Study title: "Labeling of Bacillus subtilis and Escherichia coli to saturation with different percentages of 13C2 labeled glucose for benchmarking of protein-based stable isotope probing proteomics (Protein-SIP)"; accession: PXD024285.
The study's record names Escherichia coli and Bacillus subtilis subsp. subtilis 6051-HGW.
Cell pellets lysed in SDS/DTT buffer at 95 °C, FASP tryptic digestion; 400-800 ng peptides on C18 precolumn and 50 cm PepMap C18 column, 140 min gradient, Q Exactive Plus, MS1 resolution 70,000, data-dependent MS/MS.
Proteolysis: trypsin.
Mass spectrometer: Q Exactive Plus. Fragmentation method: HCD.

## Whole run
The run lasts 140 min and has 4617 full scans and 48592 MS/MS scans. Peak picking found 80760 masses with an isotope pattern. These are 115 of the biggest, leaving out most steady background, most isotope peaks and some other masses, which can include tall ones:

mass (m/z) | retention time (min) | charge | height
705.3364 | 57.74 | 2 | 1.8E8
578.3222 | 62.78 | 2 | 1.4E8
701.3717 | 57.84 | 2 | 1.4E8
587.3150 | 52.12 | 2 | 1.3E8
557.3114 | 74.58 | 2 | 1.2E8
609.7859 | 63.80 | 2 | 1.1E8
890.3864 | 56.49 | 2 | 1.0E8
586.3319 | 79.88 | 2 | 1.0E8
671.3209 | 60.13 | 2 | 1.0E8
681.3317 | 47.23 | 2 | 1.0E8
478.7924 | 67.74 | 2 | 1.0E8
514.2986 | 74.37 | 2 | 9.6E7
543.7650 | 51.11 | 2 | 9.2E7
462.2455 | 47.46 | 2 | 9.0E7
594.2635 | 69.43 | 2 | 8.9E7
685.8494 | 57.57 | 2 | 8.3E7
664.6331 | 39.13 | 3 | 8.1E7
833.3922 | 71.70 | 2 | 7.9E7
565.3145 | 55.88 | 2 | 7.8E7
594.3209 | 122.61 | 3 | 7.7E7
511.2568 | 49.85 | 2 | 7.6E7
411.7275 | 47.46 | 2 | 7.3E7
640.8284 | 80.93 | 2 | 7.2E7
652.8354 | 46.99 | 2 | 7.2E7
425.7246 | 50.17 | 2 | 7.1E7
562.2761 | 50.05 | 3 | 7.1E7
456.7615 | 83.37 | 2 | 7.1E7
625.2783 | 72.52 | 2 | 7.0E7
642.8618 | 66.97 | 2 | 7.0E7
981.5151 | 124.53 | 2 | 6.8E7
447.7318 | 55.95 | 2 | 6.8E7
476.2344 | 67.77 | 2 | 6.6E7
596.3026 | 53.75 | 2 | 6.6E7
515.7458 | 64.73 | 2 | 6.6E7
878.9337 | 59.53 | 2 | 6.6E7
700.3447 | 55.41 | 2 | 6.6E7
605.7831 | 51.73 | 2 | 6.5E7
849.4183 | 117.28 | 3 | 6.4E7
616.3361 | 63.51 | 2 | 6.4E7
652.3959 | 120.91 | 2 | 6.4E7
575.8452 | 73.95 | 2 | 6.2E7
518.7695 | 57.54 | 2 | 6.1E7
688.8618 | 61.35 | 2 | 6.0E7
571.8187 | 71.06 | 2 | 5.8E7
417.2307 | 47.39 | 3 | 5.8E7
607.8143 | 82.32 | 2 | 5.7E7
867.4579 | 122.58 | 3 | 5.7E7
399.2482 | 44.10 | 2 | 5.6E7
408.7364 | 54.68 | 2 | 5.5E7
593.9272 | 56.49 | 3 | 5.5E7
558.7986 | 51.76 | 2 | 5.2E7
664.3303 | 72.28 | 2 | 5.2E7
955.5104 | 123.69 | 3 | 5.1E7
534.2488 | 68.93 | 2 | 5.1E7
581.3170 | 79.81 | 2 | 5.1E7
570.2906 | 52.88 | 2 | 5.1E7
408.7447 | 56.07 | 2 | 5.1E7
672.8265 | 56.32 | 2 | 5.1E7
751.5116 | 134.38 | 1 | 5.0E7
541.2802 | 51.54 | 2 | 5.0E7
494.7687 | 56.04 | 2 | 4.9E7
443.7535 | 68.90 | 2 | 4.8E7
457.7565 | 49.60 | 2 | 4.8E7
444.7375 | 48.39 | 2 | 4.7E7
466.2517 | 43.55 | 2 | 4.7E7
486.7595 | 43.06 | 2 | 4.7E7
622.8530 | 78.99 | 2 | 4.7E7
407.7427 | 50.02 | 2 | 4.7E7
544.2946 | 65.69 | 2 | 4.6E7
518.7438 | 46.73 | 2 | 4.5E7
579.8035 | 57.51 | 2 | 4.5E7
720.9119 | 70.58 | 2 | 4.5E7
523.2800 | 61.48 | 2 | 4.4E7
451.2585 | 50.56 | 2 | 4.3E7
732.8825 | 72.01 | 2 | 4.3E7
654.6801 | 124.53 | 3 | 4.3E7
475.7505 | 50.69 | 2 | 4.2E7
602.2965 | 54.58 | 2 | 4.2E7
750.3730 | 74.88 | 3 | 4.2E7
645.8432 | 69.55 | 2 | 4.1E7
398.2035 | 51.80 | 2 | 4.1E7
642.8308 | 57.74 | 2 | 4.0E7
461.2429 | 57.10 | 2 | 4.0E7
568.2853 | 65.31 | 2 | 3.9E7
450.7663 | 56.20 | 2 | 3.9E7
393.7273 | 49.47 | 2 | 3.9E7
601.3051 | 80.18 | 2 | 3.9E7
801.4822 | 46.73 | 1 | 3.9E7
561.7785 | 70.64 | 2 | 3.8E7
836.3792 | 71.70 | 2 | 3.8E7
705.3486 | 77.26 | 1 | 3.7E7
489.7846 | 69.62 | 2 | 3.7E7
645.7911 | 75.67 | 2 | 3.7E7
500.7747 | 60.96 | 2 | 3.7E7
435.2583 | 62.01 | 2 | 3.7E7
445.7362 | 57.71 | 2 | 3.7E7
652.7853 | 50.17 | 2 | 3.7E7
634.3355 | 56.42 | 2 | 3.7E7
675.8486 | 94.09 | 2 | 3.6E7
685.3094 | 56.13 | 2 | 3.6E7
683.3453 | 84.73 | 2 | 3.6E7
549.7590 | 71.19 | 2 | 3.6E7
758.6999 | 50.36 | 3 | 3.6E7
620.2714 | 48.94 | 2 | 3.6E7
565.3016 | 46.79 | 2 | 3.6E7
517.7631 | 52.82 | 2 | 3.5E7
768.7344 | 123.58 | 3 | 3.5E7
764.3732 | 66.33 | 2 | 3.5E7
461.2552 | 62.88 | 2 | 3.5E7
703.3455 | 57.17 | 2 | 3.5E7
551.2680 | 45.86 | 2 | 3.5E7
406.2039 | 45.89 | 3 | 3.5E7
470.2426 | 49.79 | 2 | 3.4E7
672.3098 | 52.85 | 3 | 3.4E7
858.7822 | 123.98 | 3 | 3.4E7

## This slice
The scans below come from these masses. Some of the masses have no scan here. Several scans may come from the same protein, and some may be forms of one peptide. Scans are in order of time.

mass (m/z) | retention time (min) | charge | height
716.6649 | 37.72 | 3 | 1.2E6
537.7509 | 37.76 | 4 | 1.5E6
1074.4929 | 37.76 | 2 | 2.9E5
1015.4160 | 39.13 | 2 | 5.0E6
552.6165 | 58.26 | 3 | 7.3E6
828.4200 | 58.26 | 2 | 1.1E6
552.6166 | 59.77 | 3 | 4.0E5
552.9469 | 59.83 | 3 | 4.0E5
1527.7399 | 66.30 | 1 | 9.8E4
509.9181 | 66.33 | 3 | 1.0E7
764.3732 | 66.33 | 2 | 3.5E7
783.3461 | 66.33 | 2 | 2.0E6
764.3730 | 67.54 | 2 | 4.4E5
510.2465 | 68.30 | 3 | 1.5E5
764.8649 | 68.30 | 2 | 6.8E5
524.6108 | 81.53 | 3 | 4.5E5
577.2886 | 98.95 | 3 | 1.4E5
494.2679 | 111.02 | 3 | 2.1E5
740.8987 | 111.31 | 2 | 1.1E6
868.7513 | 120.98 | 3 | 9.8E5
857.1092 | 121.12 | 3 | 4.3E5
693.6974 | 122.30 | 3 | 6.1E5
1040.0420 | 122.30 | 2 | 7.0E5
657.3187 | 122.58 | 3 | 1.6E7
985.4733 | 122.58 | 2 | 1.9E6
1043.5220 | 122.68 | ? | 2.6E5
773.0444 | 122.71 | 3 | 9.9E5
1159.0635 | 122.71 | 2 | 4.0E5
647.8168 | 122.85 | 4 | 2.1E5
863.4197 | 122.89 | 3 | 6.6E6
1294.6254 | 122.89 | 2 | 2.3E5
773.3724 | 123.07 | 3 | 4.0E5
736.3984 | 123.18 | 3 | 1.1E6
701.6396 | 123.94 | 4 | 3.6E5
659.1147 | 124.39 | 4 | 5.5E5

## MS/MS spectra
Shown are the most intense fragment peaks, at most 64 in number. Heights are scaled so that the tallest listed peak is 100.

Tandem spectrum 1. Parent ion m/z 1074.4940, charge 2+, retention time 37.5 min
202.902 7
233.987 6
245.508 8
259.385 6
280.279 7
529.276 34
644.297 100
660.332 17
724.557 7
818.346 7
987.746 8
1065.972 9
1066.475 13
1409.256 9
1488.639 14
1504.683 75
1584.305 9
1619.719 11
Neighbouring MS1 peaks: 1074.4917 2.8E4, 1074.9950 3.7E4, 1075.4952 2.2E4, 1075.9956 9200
Ion assignments: 644.297 b5, 1504.683 y14, 529.276 b4, 660.332 y6, 1488.639 b13, 1066.475 parent-NH3(2+) M+1, 1619.719 y15, 1065.972 parent-NH3(2+)
ID: REKDDPQNSTTTDTGETPR, toss-up

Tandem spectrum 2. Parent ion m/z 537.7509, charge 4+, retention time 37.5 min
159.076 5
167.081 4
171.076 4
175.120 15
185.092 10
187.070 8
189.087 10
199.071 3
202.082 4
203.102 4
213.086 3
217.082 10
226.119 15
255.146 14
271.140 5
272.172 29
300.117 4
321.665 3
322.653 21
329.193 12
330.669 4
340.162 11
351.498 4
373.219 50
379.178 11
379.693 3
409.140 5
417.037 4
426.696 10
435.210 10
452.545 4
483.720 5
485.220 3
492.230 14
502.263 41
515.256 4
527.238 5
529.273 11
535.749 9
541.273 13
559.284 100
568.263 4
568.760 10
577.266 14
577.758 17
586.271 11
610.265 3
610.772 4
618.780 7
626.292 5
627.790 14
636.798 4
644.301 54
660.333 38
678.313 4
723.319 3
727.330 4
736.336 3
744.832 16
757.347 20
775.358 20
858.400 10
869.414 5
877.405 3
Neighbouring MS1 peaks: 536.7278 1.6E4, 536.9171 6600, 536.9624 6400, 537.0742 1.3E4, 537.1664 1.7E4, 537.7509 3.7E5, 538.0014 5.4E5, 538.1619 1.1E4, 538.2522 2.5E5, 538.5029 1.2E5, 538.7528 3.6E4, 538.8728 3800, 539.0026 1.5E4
Ion assignments: 559.284 y5, 644.301 b5, 373.219 y3, 502.263 y4, 660.333 y6, 272.172 y2, 322.653 b5(2+), 757.347 y7-H2O, 775.358 y7, 577.758 b10-NH3(2+), 744.832 b13(2+), 226.119 int(PQ), 175.120 y1, 255.146 y2-NH3, 492.230 b8(2+), 627.790 b11-H2O(2+), 577.266 b10-H2O(2+), 541.273 y5-H2O, 586.271 b10(2+), 340.162 int(PQN), 379.178 y7-H2O(2+), 529.273 b4, 185.092 int(DP-CO), 189.087 int(ST), 426.696 b7-NH3(2+), 858.400 y8-H2O, 217.082 int(TD), 435.210 b7(2+), 535.749 b9(2+), 187.070 int(GE), 159.076 int(TG), 869.414 b7, 483.720 b8-NH3(2+), 271.140 y5-H2O(2+), 626.292 b5-H2O, 527.238 b9-NH3(2+), 330.669 y6(2+), 636.798 b11(2+), 678.313 b12-H2O(2+), 171.076 int(ST-H2O), 203.102 int(TT), 202.082 int(NS), 199.071 int(TD-H2O), 213.086 int(DP), 321.665 y6-H2O(2+)
ID: REKDDPQNSTTTDTGETPR, near certain

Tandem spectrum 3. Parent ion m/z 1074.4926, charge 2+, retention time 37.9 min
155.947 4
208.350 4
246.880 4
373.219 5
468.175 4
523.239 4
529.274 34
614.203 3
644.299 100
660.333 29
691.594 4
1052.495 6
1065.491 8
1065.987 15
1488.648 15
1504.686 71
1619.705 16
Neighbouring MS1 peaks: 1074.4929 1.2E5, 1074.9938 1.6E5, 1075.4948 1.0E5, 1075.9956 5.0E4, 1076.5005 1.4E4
Same neutral mass as scan 2, at another charge and at about the same time. Recurring here: scan 2's b4, b5, y3 and y6.
Ion assignments: 644.299 b5, 1504.686 y14, 529.274 b4, 660.333 y6, 1619.705 y15, 1065.987 parent-NH3(2+), 1488.648 b13, 1065.491 parent-H2O(2+), 1052.495 b9-H2O, 373.219 y3
ID: REKDDPQNSTTTDTGETPR, toss-up

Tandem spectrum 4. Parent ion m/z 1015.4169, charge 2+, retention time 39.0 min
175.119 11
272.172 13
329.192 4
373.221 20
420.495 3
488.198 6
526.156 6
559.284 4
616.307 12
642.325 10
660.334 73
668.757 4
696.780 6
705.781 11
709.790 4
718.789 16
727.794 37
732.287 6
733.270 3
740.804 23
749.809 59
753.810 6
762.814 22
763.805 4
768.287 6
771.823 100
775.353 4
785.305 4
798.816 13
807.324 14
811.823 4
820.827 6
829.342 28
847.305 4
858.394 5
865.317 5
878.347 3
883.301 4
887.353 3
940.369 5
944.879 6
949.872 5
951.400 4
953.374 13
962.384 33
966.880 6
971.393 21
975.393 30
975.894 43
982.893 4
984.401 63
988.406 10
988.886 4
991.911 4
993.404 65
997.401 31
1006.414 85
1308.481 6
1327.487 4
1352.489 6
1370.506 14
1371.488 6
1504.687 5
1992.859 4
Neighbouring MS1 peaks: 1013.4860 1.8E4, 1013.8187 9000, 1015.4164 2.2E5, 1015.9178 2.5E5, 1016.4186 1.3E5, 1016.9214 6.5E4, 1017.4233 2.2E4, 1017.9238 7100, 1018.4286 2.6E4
Ion assignments: none
ID: unknown

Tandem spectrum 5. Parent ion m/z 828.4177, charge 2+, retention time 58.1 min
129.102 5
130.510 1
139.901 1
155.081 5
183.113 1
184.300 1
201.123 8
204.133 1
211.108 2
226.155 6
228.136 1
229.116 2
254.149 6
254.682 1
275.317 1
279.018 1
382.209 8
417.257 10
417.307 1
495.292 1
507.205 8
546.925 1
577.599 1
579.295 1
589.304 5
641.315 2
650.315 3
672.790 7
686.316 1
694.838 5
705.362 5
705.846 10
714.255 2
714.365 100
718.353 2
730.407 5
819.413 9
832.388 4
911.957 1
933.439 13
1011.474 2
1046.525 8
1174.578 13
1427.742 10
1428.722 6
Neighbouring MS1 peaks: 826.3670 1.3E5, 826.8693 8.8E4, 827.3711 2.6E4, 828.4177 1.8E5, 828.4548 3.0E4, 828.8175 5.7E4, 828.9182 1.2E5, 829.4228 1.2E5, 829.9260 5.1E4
Ion assignments: 714.365 y13(2+), 1174.578 y10, 933.439 y8, 705.846 y13-NH3(2+), 417.257 y3, 1427.742 y13, 819.413 parent-H2O(2+), 382.209 int(PGVQ), 201.123 a2, 1046.525 y9, 254.149 int(VPG), 589.304 y5, 155.081 int(PG), 705.362 y13-H2O(2+), 129.102 y1-H2O, 832.388 y7, 718.353 y6, 229.116 b2, 211.108 b2-H2O, 228.136 int(VQ), 495.292 int(PGVQL)
ID: EVPGVQLTNEGDNRK, near certain

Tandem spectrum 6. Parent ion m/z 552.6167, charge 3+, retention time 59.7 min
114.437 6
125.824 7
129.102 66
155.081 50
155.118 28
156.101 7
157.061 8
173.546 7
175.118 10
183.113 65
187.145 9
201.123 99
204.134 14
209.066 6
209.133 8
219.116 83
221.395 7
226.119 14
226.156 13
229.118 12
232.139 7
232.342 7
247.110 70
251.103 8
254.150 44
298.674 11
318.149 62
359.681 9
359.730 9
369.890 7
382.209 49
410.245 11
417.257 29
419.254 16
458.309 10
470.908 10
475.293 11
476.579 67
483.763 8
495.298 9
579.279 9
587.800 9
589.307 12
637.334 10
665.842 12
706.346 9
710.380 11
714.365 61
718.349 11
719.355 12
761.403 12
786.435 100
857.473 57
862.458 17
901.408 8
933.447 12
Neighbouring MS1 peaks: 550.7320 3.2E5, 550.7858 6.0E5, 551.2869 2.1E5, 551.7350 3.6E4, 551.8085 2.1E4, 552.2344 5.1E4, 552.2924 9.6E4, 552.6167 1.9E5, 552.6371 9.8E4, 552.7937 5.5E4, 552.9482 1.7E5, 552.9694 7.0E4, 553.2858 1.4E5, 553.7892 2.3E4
The same neutral mass as scan 5, in a different charge state, but 2 min later. Shared peaks include scan 5's b2, y3, y5, y6, y8 and y13(2+).
Ion assignments: 201.123 a2, 476.579 y13(3+), 129.102 y1-H2O, 714.365 y13(2+), 382.209 int(PGVQ), 254.150 int(VPG), 417.257 y3, 229.118 b2, 665.842 y12(2+), 589.307 y5, 933.447 y8, 718.349 y6, 637.334 y11(2+), 587.800 y10(2+), 359.681 y6(2+), 579.279 y10-NH3(2+), 209.133 y3(2+)
ID: EVPGVQLTNEGDNRK, near certain

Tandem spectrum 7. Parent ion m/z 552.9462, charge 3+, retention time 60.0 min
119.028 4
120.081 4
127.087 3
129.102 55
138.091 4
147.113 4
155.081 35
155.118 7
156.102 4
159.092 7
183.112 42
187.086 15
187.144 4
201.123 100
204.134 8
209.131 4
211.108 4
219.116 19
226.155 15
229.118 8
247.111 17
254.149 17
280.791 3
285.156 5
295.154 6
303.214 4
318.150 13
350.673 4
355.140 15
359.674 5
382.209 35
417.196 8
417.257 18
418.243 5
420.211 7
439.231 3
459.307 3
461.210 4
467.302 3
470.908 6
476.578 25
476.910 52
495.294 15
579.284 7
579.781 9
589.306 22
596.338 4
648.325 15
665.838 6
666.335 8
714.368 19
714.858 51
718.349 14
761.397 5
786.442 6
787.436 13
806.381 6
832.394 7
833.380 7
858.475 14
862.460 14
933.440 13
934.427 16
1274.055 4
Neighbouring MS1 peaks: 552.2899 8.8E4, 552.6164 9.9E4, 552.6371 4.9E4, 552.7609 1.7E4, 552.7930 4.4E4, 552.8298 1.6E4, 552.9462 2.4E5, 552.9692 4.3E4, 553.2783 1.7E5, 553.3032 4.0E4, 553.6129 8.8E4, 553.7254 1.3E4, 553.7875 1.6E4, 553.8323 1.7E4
Compared with scan 6, this peptide measures about 0.99 Da heavier. The peaks in common include that scan's b2, y3, y3(2+), y5, y6 and y6(2+). Shifted by that mass, divided by the ion's charge: that scan's y8 to 934.427, y12(2+) to 666.335, y13(2+) to 714.858, y13(3+) to 476.910.
Ion assignments: 201.123 a2, 129.102 y1-H2O, 476.910 y13(3+), 714.858 y13(2+), 382.209 int(PGVQ), 589.306 y5, 417.257 y3, 254.149 int(VPG), 934.427 y8, 495.294 int(PGVQL), 718.349 y6, 579.781 y10-NH3(2+), 229.118 b2, 417.196 y7(2+), 666.335 y12(2+), 579.284 y10-H2O(2+), 833.380 y7, 295.154 y5(2+), 285.156 int(GVQ), 359.674 y6(2+), 147.113 y1, 596.338 int(PGVQLT), 211.108 b2-H2O, 350.673 y6-H2O(2+), 303.214 y2, 209.131 y3(2+)
ID: EVPGVQLTN[+0.9840]EGDNRK, very likely

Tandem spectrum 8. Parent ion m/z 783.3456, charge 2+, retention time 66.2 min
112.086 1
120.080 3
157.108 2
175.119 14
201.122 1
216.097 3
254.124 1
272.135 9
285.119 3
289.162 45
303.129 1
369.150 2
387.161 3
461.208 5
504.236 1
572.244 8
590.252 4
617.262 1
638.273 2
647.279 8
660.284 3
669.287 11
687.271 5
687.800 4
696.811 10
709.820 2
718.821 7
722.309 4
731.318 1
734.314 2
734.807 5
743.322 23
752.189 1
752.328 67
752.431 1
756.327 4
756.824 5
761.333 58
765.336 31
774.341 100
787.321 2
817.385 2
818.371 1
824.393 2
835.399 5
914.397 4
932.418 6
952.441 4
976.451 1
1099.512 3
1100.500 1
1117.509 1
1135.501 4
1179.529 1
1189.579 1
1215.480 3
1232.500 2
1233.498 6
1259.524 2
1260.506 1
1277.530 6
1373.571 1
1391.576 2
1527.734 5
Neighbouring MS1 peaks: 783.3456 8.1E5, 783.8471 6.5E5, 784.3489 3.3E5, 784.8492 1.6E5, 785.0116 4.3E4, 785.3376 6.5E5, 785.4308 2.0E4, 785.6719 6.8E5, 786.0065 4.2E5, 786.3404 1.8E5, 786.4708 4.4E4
Ion assignments: none
ID: unassigned

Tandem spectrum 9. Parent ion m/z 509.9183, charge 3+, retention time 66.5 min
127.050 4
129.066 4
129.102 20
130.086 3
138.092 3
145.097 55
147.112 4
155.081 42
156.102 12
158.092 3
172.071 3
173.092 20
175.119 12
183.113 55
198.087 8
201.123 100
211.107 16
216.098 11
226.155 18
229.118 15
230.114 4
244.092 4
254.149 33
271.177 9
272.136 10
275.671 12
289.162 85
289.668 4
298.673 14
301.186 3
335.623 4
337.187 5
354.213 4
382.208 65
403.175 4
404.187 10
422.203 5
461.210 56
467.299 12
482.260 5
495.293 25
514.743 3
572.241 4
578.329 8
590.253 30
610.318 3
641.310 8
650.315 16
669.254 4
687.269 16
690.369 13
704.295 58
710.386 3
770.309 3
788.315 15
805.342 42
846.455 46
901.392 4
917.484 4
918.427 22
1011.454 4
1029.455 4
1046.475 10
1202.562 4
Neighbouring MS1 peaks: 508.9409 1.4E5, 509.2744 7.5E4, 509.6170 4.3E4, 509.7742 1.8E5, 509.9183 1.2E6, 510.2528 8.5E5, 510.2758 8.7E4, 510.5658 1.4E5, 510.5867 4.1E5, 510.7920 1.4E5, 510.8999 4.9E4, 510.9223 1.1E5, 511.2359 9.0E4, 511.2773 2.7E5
Against scan 5, this peptide measures about 128.09 Da lighter. The peaks in common include that scan's b2. Shifted by that mass: that scan's y3 to 289.162 (y2 here), y5 to 461.210 (y4 here), y6 to 590.253 (y5 here), y7 to 704.295 (y6 here), y8 to 805.342 (y7 here).
Ion assignments: 201.123 a2, 289.162 y2, 382.208 int(PGVQ), 704.295 y6, 461.210 y4, 155.081 int(PG), 805.342 y7, 254.149 int(VPG), 590.253 y5, 495.293 int(PGVQL), 918.427 y8, 650.315 y12(2+), 687.269 y6-NH3, 211.107 b2-H2O, 788.315 y7-NH3, 229.118 b2, 175.119 y1, 216.098 int(TN), 404.187 y3, 272.136 y2-NH3, 641.310 y12-H2O(2+), 198.087 int(TN-H2O), 482.260 b5, 572.241 y5-H2O, 244.092 int(NE), 901.392 y8-NH3, 1029.455 y9-NH3, 403.175 y7(2+), 610.318 b6, 158.092 y1-NH3, 514.743 y9-H2O(2+)
ID: EVPGVQLTNEGDNR, near certain

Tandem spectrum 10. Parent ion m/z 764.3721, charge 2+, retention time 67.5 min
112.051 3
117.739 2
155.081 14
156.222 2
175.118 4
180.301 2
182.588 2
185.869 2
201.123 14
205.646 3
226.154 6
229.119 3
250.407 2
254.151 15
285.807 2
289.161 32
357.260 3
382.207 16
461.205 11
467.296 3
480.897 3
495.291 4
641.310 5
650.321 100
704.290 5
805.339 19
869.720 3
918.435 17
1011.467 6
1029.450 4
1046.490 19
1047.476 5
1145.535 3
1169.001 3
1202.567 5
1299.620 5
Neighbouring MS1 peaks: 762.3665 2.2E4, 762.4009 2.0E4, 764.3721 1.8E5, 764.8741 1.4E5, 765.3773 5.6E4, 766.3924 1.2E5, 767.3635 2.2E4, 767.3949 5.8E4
The same neutral mass as scan 9, in a different charge state. Shared peaks include scan 9's b2, y1, y2, y4, y6, y7, y8 and y12(2+).
Ion assignments: 650.321 y12(2+), 289.161 y2, 805.339 y7, 1046.490 y9, 918.435 y8, 382.207 int(PGVQ), 254.151 int(VPG), 155.081 int(PG), 201.123 a2, 461.205 y4, 641.310 y12-H2O(2+), 704.290 y6, 1202.567 y11, 1299.620 y12, 495.291 int(PGVQL), 1029.450 y9-NH3, 175.118 y1, 1145.535 y10, 229.119 b2
ID: EVPGVQLTNEGDNR, near certain

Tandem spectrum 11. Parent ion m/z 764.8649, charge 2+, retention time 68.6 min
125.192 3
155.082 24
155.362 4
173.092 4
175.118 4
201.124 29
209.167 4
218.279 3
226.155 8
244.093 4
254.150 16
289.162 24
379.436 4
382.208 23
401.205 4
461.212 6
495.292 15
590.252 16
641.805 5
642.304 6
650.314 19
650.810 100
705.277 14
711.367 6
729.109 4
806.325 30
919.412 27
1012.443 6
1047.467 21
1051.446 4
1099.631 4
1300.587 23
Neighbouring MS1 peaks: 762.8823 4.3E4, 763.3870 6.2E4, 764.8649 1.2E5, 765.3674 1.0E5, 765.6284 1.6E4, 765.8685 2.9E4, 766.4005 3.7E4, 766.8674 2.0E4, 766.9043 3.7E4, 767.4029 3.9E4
Relative to scan 9, this peptide measures about 0.98 Da heavier. Shared peaks include scan 9's y1, y2, y4 and y5. Moved by the same mass, divided by the ion's charge: that scan's y6 to 705.277, y7 to 806.325, y8 to 919.412, y12(2+) to 650.810.
Ion assignments: 650.810 y12(2+), 806.325 y7, 201.124 a2, 919.412 y8, 155.082 int(PG), 289.162 y2, 382.208 int(PGVQ), 1047.467 y9, 254.150 int(VPG), 590.252 y5, 495.292 int(PGVQL), 705.277 y6, 461.212 y4, 642.304 y12-NH3(2+), 641.805 y12-H2O(2+), 175.118 y1
ID: EVPGVQLTN[+0.9840]EGDNR, near certain

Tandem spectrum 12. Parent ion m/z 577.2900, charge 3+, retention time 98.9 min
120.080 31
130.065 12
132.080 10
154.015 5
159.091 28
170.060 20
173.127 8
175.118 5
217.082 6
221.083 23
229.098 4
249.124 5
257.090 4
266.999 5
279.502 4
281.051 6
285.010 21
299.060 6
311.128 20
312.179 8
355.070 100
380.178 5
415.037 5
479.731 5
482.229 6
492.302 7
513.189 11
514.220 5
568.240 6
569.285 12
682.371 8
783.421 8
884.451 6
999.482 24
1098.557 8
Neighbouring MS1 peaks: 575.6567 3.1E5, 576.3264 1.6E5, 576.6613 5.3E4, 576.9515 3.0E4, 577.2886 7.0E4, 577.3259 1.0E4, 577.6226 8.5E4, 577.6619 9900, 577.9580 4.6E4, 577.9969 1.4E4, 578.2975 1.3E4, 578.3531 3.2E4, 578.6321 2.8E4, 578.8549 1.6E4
Ion assignments: 159.091 imm. W, 999.482 y8, 569.285 y4, 682.371 y5, 312.179 y2, 1098.557 y9, 783.421 y6, 884.451 y7, 175.118 y1
ID: WSGTVTVDTTIQEHR, near certain

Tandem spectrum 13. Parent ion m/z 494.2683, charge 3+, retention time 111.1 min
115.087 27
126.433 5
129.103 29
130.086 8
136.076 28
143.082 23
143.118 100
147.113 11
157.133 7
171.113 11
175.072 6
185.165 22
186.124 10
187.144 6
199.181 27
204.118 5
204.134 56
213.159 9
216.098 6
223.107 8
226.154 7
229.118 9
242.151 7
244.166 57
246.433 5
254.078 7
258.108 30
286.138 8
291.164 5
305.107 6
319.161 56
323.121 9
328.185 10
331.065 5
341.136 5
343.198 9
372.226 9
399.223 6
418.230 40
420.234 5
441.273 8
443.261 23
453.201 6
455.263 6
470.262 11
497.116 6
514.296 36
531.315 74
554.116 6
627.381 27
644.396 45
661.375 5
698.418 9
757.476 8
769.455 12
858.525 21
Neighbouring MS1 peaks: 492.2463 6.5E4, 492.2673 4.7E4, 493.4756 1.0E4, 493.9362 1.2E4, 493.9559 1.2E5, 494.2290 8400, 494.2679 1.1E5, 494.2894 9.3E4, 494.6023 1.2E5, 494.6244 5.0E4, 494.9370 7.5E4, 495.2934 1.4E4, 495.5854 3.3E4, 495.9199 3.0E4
Ion assignments: 143.118 a2, 531.315 y5, 204.134 y2, 319.161 y3, 644.396 y6, 418.230 y4, 129.103 y1-H2O, 136.076 imm. Y, 185.165 int(LV-CO), 858.525 y8, 147.113 y1, 171.113 b2, 186.124 y2-H2O, 328.185 int(LVD), 229.118 int(LD), 213.159 int(LV), 441.273 int(ILVD), 286.138 b3, 130.086 y1-NH3, 757.476 y7, 399.223 y11(3+), 175.072 int(SS)
ID: GLDSSYTLILVDGK, near certain
Likely interfering peptide: AADIVLQAAIAAGAPK (3+, m/z 493.96): 143.082 b2, 244.166 y2, 258.108 b3, 372.226 y4, 443.261 y5, 470.262 b5, 514.296 y6, 627.381 y7, 698.418 y8, 769.455 y9

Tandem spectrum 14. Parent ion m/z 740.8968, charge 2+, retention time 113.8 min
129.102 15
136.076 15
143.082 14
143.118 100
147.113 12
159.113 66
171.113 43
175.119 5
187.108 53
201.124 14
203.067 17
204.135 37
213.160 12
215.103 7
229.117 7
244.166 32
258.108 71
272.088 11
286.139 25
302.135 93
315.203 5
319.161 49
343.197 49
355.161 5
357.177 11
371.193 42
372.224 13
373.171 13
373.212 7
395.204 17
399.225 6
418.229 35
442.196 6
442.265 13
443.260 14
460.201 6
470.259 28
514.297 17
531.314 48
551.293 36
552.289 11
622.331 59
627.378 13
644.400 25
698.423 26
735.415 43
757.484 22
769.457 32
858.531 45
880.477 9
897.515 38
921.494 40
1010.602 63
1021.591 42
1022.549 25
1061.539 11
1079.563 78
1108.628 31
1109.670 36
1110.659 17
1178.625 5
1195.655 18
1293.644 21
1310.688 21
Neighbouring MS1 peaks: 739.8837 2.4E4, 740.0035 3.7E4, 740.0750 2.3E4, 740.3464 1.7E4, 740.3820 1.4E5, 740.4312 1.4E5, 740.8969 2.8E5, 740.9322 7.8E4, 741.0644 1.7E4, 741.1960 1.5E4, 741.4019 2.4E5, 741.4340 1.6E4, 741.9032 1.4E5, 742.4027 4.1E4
Same neutral mass as scan 13, in a different charge state, but 3 min later. Recurring here: that scan's y1, y2, y3, y4, y5, y6, y7 and y8.
Ion assignments: 143.118 a2, 302.135 y3-NH3, 187.108 y2-NH3, 319.161 y3, 531.314 y5, 858.531 y8, 171.113 b2, 1021.591 y9, 204.135 y2, 418.229 y4, 1108.628 y10, 286.139 b3, 644.400 y6, 757.484 y7, 1310.688 y12, 1293.644 y12-NH3, 1195.655 y11, 203.067 int(DS), 136.076 imm. Y, 129.102 y1-H2O, 201.124 int(LD-CO), 373.171 b4, 627.378 y6-NH3, 213.160 int(LV), 147.113 y1, 229.117 int(LD), 215.103 int(VD), 442.196 b5-H2O, 460.201 b5, 1178.625 y11-NH3, 355.161 b4-H2O
ID: GLDSSYTLILVDGK, near certain
Likely interfering peptide: AADIVLQAAIAAGAPK (2+, m/z 740.43): 143.082 b2, 244.166 y2, 258.108 b3, 315.203 y3, 371.193 b4, 372.224 y4, 443.260 y5, 470.259 b5, 514.297 y6, 698.423 y8, 769.457 y9, 897.515 y10, 1010.602 y11, 1109.670 y12

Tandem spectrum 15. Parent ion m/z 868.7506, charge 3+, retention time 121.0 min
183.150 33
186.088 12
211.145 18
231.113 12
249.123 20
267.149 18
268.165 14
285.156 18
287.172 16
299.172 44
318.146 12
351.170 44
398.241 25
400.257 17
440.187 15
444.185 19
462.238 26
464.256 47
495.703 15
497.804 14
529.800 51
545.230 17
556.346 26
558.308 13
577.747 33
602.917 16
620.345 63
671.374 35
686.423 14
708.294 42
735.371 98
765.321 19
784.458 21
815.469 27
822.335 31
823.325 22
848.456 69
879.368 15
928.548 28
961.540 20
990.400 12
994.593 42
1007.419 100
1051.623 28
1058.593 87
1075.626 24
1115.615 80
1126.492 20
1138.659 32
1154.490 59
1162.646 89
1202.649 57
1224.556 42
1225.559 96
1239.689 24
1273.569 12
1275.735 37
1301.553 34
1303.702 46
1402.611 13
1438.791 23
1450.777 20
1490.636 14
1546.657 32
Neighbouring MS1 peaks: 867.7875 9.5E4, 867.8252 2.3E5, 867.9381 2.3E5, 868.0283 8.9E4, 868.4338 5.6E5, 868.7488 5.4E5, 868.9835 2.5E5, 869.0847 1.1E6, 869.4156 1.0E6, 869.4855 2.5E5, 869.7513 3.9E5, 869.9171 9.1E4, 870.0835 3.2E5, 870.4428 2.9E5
Ion assignments: 1007.419 b9, 735.371 y7, 1058.593 y10, 1115.615 y11, 848.456 y8, 620.345 y6, 1154.490 b10, 1202.649 y12, 529.800 y10(2+), 464.256 y4, 1303.702 y13, 351.170 y3, 994.593 y10-CH4SO, 708.294 b6, 671.374 y7-CH4SO, 1301.553 b11, 183.150 int(PL-CO), 577.747 b10(2+), 1546.657 b14, 822.335 b7, 1051.623 y11-CH4SO, 556.346 y6-CH4SO, 1239.689 y13-CH4SO, 784.458 y8-CH4SO, 249.123 int(FT), 1450.777 y14, 961.540 y9, 1126.492 a10, 765.321 b14-NH3(2+), 444.185 b4, 211.145 int(PL), 545.230 b5, 400.257 y4-CH4SO, 287.172 y3-CH4SO, 879.368 b8, 440.187 b8(2+), 495.703 b9-NH3(2+), 497.804 y10-CH4SO(2+), 268.165 int(GPL), 1402.611 b12, 558.308 y11(2+), 1273.569 a11, 990.400 b9-NH3, 186.088 int(GQ), 231.113 int(FT-H2O)
ID: DRGDTYNGQFFTSGPLIDGVLGM[+15.9949]K, near certain

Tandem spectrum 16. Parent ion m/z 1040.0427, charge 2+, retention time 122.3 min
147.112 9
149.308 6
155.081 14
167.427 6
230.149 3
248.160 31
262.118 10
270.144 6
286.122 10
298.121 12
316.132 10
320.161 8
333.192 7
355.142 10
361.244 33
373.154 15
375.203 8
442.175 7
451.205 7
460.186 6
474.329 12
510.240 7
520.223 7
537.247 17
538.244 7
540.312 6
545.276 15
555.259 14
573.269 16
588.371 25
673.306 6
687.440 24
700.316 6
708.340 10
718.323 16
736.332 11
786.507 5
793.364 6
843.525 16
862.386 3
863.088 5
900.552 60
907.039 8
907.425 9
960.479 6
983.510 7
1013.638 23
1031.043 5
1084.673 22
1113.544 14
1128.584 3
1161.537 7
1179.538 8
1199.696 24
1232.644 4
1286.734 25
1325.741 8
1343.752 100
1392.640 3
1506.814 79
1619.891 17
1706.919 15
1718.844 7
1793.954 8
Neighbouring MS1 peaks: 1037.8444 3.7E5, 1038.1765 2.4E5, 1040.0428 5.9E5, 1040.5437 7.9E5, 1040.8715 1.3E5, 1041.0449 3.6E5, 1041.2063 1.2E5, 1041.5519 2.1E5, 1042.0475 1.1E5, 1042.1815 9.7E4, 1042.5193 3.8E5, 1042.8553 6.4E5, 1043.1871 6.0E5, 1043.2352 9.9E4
Ion assignments: 1343.752 y14, 1506.814 y15, 900.552 y9, 361.244 y3, 248.160 y2, 1286.734 y13, 588.371 y5, 687.440 y6, 1199.696 y12, 1013.638 y10, 1084.673 y11, 1619.891 y16, 843.525 y8, 718.323 b7-H2O, 573.269 b6, 1706.919 y17, 545.276 a6, 373.154 b4, 555.259 b6-H2O, 155.081 b2, 474.329 y4, 298.121 int(PMS-H2O), 736.332 b7, 316.132 int(PMS), 286.122 b3, 708.340 a7, 355.142 b4-H2O, 147.112 y1, 1179.538 b12, 1325.741 y14-H2O, 1793.954 y18, 1718.844 b18, 442.175 b5-H2O, 1161.537 b12-H2O, 460.186 b5, 793.364 b8, 1031.043 parent-H2O(2+), 786.507 y7, 1392.640 b15, 230.149 y2-H2O, 862.386 b9-H2O
ID: GPMSSLYGSDALGGVVNIITK, near certain

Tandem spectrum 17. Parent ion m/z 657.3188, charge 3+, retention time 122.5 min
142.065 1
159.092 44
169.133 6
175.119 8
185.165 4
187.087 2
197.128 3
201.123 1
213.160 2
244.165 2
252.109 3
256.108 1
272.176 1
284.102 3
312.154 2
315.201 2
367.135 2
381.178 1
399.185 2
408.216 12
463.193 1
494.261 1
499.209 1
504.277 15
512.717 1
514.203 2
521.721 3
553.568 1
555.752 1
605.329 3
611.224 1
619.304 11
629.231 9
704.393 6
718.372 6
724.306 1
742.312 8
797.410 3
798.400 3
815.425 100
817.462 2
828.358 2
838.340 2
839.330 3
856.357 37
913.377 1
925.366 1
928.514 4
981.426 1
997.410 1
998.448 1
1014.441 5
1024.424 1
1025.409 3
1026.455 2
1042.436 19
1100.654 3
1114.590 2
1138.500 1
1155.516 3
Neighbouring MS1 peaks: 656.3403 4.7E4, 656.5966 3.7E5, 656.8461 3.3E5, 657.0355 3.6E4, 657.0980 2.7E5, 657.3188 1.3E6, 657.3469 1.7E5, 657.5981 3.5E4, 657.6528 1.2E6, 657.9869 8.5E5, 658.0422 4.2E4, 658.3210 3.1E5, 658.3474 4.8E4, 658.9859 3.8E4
Ion assignments: 815.425 y7, 159.092 imm. W, 856.357 b7, 1042.436 b8, 504.277 y4, 408.216 y7(2+), 619.304 y5, 629.231 b5, 742.312 b6, 175.119 y1, 169.133 int(PV-CO), 718.372 y6, 1014.441 a8, 928.514 y8, 839.330 b7-NH3, 521.721 b8(2+), 797.410 y7-H2O, 1025.409 b8-NH3, 197.128 int(PV), 1155.516 b9, 252.109 b2, 798.400 y7-NH3, 312.154 int(PVD), 514.203 b4, 1114.590 y9, 838.340 b7-H2O, 828.358 a7, 367.135 b3, 399.185 int(PVDS), 1024.424 b8-H2O, 512.717 b8-H2O(2+), 201.123 int(SI), 611.224 b5-H2O, 1138.500 b9-NH3, 724.306 b6-H2O
ID: HNDFDLNWIPVDSIER, near certain

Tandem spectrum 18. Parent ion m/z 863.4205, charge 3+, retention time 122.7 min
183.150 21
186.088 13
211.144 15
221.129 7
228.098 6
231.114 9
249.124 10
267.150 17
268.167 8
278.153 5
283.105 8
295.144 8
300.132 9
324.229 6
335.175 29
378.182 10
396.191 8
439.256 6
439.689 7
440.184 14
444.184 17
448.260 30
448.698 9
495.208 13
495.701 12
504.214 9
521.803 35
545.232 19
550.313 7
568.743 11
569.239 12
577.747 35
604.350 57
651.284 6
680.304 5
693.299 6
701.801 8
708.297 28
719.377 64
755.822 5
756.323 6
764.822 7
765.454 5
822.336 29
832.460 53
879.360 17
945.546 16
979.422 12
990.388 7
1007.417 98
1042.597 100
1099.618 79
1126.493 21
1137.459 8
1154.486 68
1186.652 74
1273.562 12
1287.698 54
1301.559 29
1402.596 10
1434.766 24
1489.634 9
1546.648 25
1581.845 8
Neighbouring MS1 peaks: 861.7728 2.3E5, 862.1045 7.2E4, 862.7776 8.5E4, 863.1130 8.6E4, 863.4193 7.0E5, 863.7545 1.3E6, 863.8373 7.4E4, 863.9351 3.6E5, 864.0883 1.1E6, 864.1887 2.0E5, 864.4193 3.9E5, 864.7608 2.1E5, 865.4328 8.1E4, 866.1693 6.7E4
Against scan 15, this peptide measures about 15.99 Da lighter. The peaks in common include scan 15's b8, b8(2+), b9, b10, b10(2+), b11, b12 and b14. Moved by the same mass: that scan's y3 to 335.175, y4 to 448.260, y6 to 604.350, y7 to 719.377, y8 to 832.460.
Ion assignments: 1042.597 y10, 1007.417 b9, 1099.618 y11, 1186.652 y12, 1154.486 b10, 719.377 y7, 604.350 y6, 1287.698 y13, 832.460 y8, 577.747 b10(2+), 521.803 y10(2+), 448.260 y4, 822.336 b7, 335.175 y3, 1301.559 b11, 708.297 b6, 1546.648 b14, 1434.766 y14, 183.150 int(PL-CO), 1126.493 a10, 545.232 b5, 879.360 b8, 267.150 int(FF-CO), 444.184 b4, 945.546 y9, 211.144 int(PL), 440.184 b8(2+), 495.208 b9-H2O(2+), 186.088 int(GQ), 1273.562 a11, 495.701 b9-NH3(2+), 979.422 a9, 569.239 b10-NH3(2+), 568.743 b10-H2O(2+), 249.124 int(FT), 1402.596 b12, 378.182 int(FFT-H2O), 504.214 b9(2+), 231.114 int(FT-H2O), 1489.634 b13, 300.132 int(NGQ), 396.191 int(FFT), 268.167 int(GPL), 701.801 b12(2+), 1137.459 b10-NH3, 295.144 int(FF), 1581.845 y15, 550.313 y11(2+), 990.388 b9-NH3, 764.822 b14-H2O(2+), 221.129 int(FT-CO), 651.284 b11(2+), 439.256 int(PLID), 324.229 int(PLI), 278.153 y2, 680.304 a6
ID: DRGDTYNGQFFTSGPLIDGVLGMK, near certain

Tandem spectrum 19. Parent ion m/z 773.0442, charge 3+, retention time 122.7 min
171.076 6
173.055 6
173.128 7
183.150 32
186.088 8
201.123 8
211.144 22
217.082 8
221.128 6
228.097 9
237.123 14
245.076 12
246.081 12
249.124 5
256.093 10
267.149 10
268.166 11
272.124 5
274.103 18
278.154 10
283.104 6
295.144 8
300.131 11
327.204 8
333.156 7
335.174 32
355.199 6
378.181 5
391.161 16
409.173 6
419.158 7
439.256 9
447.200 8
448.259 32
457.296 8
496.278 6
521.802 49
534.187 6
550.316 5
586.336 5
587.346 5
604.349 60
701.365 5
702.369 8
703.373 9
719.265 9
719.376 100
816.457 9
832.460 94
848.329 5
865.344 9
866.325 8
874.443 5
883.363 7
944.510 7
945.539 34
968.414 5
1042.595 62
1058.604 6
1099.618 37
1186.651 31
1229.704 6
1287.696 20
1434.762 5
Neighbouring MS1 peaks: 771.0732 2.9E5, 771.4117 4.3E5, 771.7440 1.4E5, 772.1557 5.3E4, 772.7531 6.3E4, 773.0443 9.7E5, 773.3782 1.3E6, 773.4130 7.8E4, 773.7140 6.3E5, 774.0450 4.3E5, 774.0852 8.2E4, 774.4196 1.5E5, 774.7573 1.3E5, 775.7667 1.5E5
Compared with scan 18, the neutral mass is about 271.13 Da lighter. Recurring here: scan 18's y9, y10, y10(2+), y11, y11(2+), y12, y13 and y14. Moved by the same mass: scan 18's b4 to 173.055 (b2 here), b5 to 274.103 (b3 here), b10 to 883.363 (b8 here).
Ion assignments: 719.376 y7, 832.460 y8, 1042.595 y10, 604.349 y6, 521.802 y10(2+), 1099.618 y11, 945.539 y9, 448.259 y4, 183.150 int(PL-CO), 335.174 y3, 1186.651 y12, 211.144 int(PL), 1287.696 y13, 274.103 b3, 300.131 int(NGQ), 268.166 int(GPL), 256.093 b3-H2O, 267.149 int(FF-CO), 278.154 y2, 865.344 b8-H2O, 439.256 int(PLID), 719.265 b7-NH3, 866.325 b8-NH3, 217.082 int(DT), 327.204 int(GVLG), 295.144 int(FF), 186.088 int(GQ), 447.200 int(NGQF), 419.158 b4-H2O, 333.156 int(GQF), 883.363 b8, 355.199 int(SGPL), 496.278 int(PLIDG), 173.055 b2, 221.128 int(FT-CO), 534.187 b5-NH3, 249.124 int(FT), 701.365 y7-H2O, 550.316 y11(2+), 272.124 int(DGV), 1434.762 y14
ID: GDTYNGQFFTSGPLIDGVLGMK, near certain

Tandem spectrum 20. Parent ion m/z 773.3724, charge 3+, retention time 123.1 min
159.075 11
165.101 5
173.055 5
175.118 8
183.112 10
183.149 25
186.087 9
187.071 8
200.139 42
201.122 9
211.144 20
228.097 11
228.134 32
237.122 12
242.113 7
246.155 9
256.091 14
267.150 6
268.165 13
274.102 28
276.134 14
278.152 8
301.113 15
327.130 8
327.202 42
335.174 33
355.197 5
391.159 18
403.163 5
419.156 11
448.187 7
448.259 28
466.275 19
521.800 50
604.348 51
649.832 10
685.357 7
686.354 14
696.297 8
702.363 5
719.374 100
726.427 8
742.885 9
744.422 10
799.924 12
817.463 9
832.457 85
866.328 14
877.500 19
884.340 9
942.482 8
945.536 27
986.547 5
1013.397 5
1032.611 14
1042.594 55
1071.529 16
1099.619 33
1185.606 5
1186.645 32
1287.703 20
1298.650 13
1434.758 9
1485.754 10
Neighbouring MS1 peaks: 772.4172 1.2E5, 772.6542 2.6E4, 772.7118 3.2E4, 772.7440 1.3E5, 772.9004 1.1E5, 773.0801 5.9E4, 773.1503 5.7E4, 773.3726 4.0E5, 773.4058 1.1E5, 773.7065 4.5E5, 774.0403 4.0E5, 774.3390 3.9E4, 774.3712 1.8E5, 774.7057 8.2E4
Against scan 19, this peptide measures about 0.98 Da heavier. Recurring here: scan 19's y8, y9, y10, y10(2+), y11, y12, y13 and y14. Shifted by that mass: that scan's b8 to 884.340.
Ion assignments: 719.374 y7, 832.457 y8, 1042.594 y10, 604.348 y6, 521.800 y10(2+), 327.202 int(GVLG), 1099.619 y11, 335.174 y3, 1186.645 y12, 448.259 y4, 274.102 b3, 945.536 y9, 183.149 int(PL-CO), 211.144 int(PL), 1287.703 y13, 301.113 int(N[+0.9840]GQ), 256.091 b3-H2O, 276.134 int(QF), 866.328 b8-H2O, 268.165 int(GPL), 419.156 b4-H2O, 186.087 int(GQ), 1434.758 y14, 884.340 b8, 278.152 y2, 242.113 int(SGP), 173.055 b2, 1013.397 b9-H2O, 355.197 int(SGPL)
ID: GDTYN[+0.9840]GQFFTSGPLIDGVLGMK, very likely

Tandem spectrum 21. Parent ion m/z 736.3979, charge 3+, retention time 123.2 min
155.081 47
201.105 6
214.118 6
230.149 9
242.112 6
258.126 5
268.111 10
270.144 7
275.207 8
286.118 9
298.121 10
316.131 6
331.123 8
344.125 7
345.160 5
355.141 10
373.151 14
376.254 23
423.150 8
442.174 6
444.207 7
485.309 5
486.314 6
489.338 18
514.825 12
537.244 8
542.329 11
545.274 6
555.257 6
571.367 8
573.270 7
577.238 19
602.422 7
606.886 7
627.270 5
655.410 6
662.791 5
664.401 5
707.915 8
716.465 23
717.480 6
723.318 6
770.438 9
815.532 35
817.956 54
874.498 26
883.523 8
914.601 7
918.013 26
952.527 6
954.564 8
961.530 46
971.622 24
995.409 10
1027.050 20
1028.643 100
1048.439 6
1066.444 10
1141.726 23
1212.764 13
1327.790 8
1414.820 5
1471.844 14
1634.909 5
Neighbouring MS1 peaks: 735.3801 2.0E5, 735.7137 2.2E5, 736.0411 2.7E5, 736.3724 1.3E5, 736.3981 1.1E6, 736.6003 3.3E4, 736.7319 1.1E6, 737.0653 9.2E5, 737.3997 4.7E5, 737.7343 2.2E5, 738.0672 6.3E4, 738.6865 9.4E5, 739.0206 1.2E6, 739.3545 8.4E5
Against scan 16, the neutral mass is about 128.10 Da heavier. The peaks in common include scan 16's b2, b3, b4 and b6. Shifted by that mass: that scan's y1 to 275.207 (y2 here), y2 to 376.254 (y3 here), y3 to 489.338 (y4 here), y4 to 602.422 (y5 here), y5 to 716.465 (y6 here).
Ion assignments: 1028.643 y10, 817.956 y16(2+), 155.081 b2, 961.530 y19(2+), 815.532 y7, 918.013 y18(2+), 874.498 y17(2+), 971.622 y9, 1141.726 y11, 716.465 y6, 376.254 y3, 1027.050 y20(2+), 489.338 y4, 1471.844 y15, 373.151 b4, 1212.764 y12, 514.825 y10(2+), 268.111 b3-H2O, 355.141 b4-H2O, 298.121 int(PMS-H2O), 1066.444 b11, 995.409 b10, 230.149 int(TK), 286.118 b3, 331.123 int(GSDA), 571.367 y11(2+), 275.207 y2, 423.150 int(YGSD), 1327.790 y13, 707.915 y14(2+), 573.270 b6, 602.422 y5, 914.601 y8, 606.886 y12(2+), 952.527 y19-H2O(2+), 316.131 int(PMS), 486.314 y9(2+), 214.118 int(VN), 442.174 b5-H2O, 1048.439 b11-H2O, 545.274 a6, 555.257 b6-H2O, 664.401 y13(2+), 1414.820 y14, 258.126 a3, 345.160 a4, 1634.909 y16
ID: GPMSSLYGSDALGGVVNIITKK, near certain

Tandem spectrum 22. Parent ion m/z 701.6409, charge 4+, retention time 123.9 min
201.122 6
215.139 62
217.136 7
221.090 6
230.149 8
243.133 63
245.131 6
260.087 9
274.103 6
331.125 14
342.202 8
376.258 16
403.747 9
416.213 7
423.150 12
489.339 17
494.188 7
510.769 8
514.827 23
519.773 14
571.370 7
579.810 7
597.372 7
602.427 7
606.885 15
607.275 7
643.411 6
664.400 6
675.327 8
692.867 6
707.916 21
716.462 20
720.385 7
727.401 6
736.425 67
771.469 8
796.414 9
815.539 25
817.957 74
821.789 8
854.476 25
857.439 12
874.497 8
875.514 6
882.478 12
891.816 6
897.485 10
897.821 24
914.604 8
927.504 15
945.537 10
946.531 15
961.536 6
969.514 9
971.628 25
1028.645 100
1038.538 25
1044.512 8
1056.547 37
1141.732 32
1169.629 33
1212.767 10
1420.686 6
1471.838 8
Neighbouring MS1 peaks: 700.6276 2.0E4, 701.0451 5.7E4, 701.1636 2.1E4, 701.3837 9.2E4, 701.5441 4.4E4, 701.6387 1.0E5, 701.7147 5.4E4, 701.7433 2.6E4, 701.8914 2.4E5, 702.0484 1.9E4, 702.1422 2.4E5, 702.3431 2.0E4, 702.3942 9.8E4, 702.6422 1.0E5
Against scan 21, this peptide measures about 596.36 Da heavier. Shared peaks include scan 21's y12, y12(2+), y13(2+), y14(2+), y15, y16(2+), y17(2+) and y19(2+). Shifted by that mass: that scan's b3 to 882.478 (b8 here), b4 to 969.514 (b9 here), b6 to 1169.629 (b11 here).
Ion assignments: 1028.645 y10, 817.957 y16(2+), 736.425 y15(2+), 243.133 b2, 215.139 a2, 1056.547 b10, 1169.629 b11, 1141.732 y11, 971.628 y9, 815.539 y7, 854.476 y25(3+), 1038.538 b10-H2O, 897.821 y26(3+) M+1, 514.827 y10(2+), 707.916 y14(2+), 716.462 y6, 489.339 y4, 376.258 y3, 606.885 y12(2+), 519.773 b10-H2O(2+), 331.125 int(GSDA), 423.150 int(YGSD), 882.478 b8, 897.485 y26(3+), 1212.767 y12, 969.514 b9, 260.087 int(GSD), 342.202 b3, 914.604 y8, 230.149 int(TK), 1471.838 y15, 874.497 y17(2+), 597.372 b5, 571.370 y11(2+), 602.427 y5, 274.103 int(SDA), 961.536 y19(2+), 221.090 int(YG), 664.400 y13(2+), 201.122 int(SL)
ID: IEVVRGPMSSLYGSDALGGVVNIITKK, near certain

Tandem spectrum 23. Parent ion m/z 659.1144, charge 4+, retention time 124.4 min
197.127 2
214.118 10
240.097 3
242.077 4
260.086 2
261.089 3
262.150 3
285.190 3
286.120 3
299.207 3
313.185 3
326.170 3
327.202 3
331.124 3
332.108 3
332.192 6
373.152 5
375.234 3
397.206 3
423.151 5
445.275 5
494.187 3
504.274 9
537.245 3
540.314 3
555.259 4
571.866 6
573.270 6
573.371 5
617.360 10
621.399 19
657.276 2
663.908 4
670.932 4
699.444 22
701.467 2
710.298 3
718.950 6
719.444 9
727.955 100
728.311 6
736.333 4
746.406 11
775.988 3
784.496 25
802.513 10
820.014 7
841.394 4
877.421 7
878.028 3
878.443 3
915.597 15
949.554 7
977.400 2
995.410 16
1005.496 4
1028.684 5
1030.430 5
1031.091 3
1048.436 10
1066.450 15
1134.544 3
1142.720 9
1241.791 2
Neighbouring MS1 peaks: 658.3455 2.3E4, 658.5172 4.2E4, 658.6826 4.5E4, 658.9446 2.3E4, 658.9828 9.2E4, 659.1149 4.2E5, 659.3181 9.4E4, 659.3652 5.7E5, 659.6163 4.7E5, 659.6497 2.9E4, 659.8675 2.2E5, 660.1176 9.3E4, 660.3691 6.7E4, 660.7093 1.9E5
Compared with scan 21, this peptide measures about 426.26 Da heavier. Recurring here: that scan's b3, b4, b6, b10 and b11. Moved by the same mass: scan 21's y2 to 701.467 (y6 here), y3 to 802.513 (y7 here), y4 to 915.597 (y8 here), y5 to 1028.684 (y9 here), y6 to 1142.720 (y10 here).
Ion assignments: 727.955 y14(2+), 784.496 y15(2+), 699.444 y13(2+), 621.399 y11(2+), 995.410 b10, 915.597 y8, 1066.450 b11, 1048.436 b11-H2O, 802.513 y7, 214.118 int(VN), 1142.720 y10, 719.444 y14-NH3(2+), 820.014 y16(2+), 949.554 y19(2+), 573.270 b6, 571.866 y10(2+), 332.192 y3, 718.950 y14-H2O(2+), 445.275 y4, 573.371 y5, 1028.684 y9, 423.151 int(YGSD), 373.152 b4, 670.932 y12(2+), 736.333 b7, 555.259 b6-H2O, 242.077 int(GSD-H2O), 313.185 int(VVN), 1031.091 y20(2+), 327.202 int(VNI), 299.207 int(KIG), 331.124 int(GSDA), 286.120 b3, 775.988 y15-NH3(2+), 977.400 b10-H2O, 260.086 int(GSD), 701.467 y6, 1241.791 y11
ID: GPMSSLYGSDALGGVVNIITKKIGQK, near certain

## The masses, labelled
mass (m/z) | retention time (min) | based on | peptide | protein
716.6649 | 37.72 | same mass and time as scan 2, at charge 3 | REKDDPQNSTTTDTGETPR | cirA
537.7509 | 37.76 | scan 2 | REKDDPQNSTTTDTGETPR | cirA
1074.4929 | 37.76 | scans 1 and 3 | REKDDPQNSTTTDTGETPR (uncertain) | cirA, if the peptide is right
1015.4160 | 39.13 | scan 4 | not assigned | -
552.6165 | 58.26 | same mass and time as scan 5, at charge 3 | EVPGVQLTNEGDNRK | cirA
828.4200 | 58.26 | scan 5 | EVPGVQLTNEGDNRK | cirA
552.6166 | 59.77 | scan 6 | EVPGVQLTNEGDNRK | cirA
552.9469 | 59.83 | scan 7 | EVPGVQLTN[+0.9840]EGDNRK | cirA
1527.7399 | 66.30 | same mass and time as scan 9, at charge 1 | EVPGVQLTNEGDNR | cirA
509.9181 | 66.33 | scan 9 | EVPGVQLTNEGDNR | cirA
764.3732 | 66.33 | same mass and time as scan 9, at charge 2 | EVPGVQLTNEGDNR | cirA
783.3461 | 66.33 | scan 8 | not assigned | -
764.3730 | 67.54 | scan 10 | EVPGVQLTNEGDNR | cirA
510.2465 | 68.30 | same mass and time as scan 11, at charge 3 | EVPGVQLTN[+0.9840]EGDNR | cirA
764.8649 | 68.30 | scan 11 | EVPGVQLTN[+0.9840]EGDNR | cirA
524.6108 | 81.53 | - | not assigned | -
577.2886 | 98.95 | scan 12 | WSGTVTVDTTIQEHR | cirA
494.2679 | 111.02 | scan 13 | GLDSSYTLILVDGK | cirA
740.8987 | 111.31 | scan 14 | GLDSSYTLILVDGK | cirA
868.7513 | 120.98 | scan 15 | DRGDTYNGQFFTSGPLIDGVLGM[+15.9949]K | cirA
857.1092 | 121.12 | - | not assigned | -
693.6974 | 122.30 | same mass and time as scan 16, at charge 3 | GPMSSLYGSDALGGVVNIITK | cirA
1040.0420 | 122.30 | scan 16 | GPMSSLYGSDALGGVVNIITK | cirA
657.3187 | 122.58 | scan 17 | HNDFDLNWIPVDSIER | cirA
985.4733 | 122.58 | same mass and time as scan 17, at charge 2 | HNDFDLNWIPVDSIER | cirA
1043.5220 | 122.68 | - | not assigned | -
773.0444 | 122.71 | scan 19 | GDTYNGQFFTSGPLIDGVLGMK | cirA
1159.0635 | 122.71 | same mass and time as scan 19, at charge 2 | GDTYNGQFFTSGPLIDGVLGMK | cirA
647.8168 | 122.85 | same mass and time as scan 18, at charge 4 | DRGDTYNGQFFTSGPLIDGVLGMK | cirA
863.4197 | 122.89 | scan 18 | DRGDTYNGQFFTSGPLIDGVLGMK | cirA
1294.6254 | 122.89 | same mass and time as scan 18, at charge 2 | DRGDTYNGQFFTSGPLIDGVLGMK | cirA
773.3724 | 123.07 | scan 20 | GDTYN[+0.9840]GQFFTSGPLIDGVLGMK | cirA
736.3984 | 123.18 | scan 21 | GPMSSLYGSDALGGVVNIITKK | cirA
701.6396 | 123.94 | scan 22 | IEVVRGPMSSLYGSDALGGVVNIITKK | cirA
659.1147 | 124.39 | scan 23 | GPMSSLYGSDALGGVVNIITKKIGQK | cirA

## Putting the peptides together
- Scans 2, 5, 6, 7, 9, 10, 11, 12, 13, 14, 15, 16, 17, 18, 19, 20, 21, 22 and 23: 12 peptides of Colicin I receptor (cirA, P17315). These scans cover residues 73-87, 93-106, 117-202 and 210-228 of its 663 residues. Scans 1 and 3 may belong here too.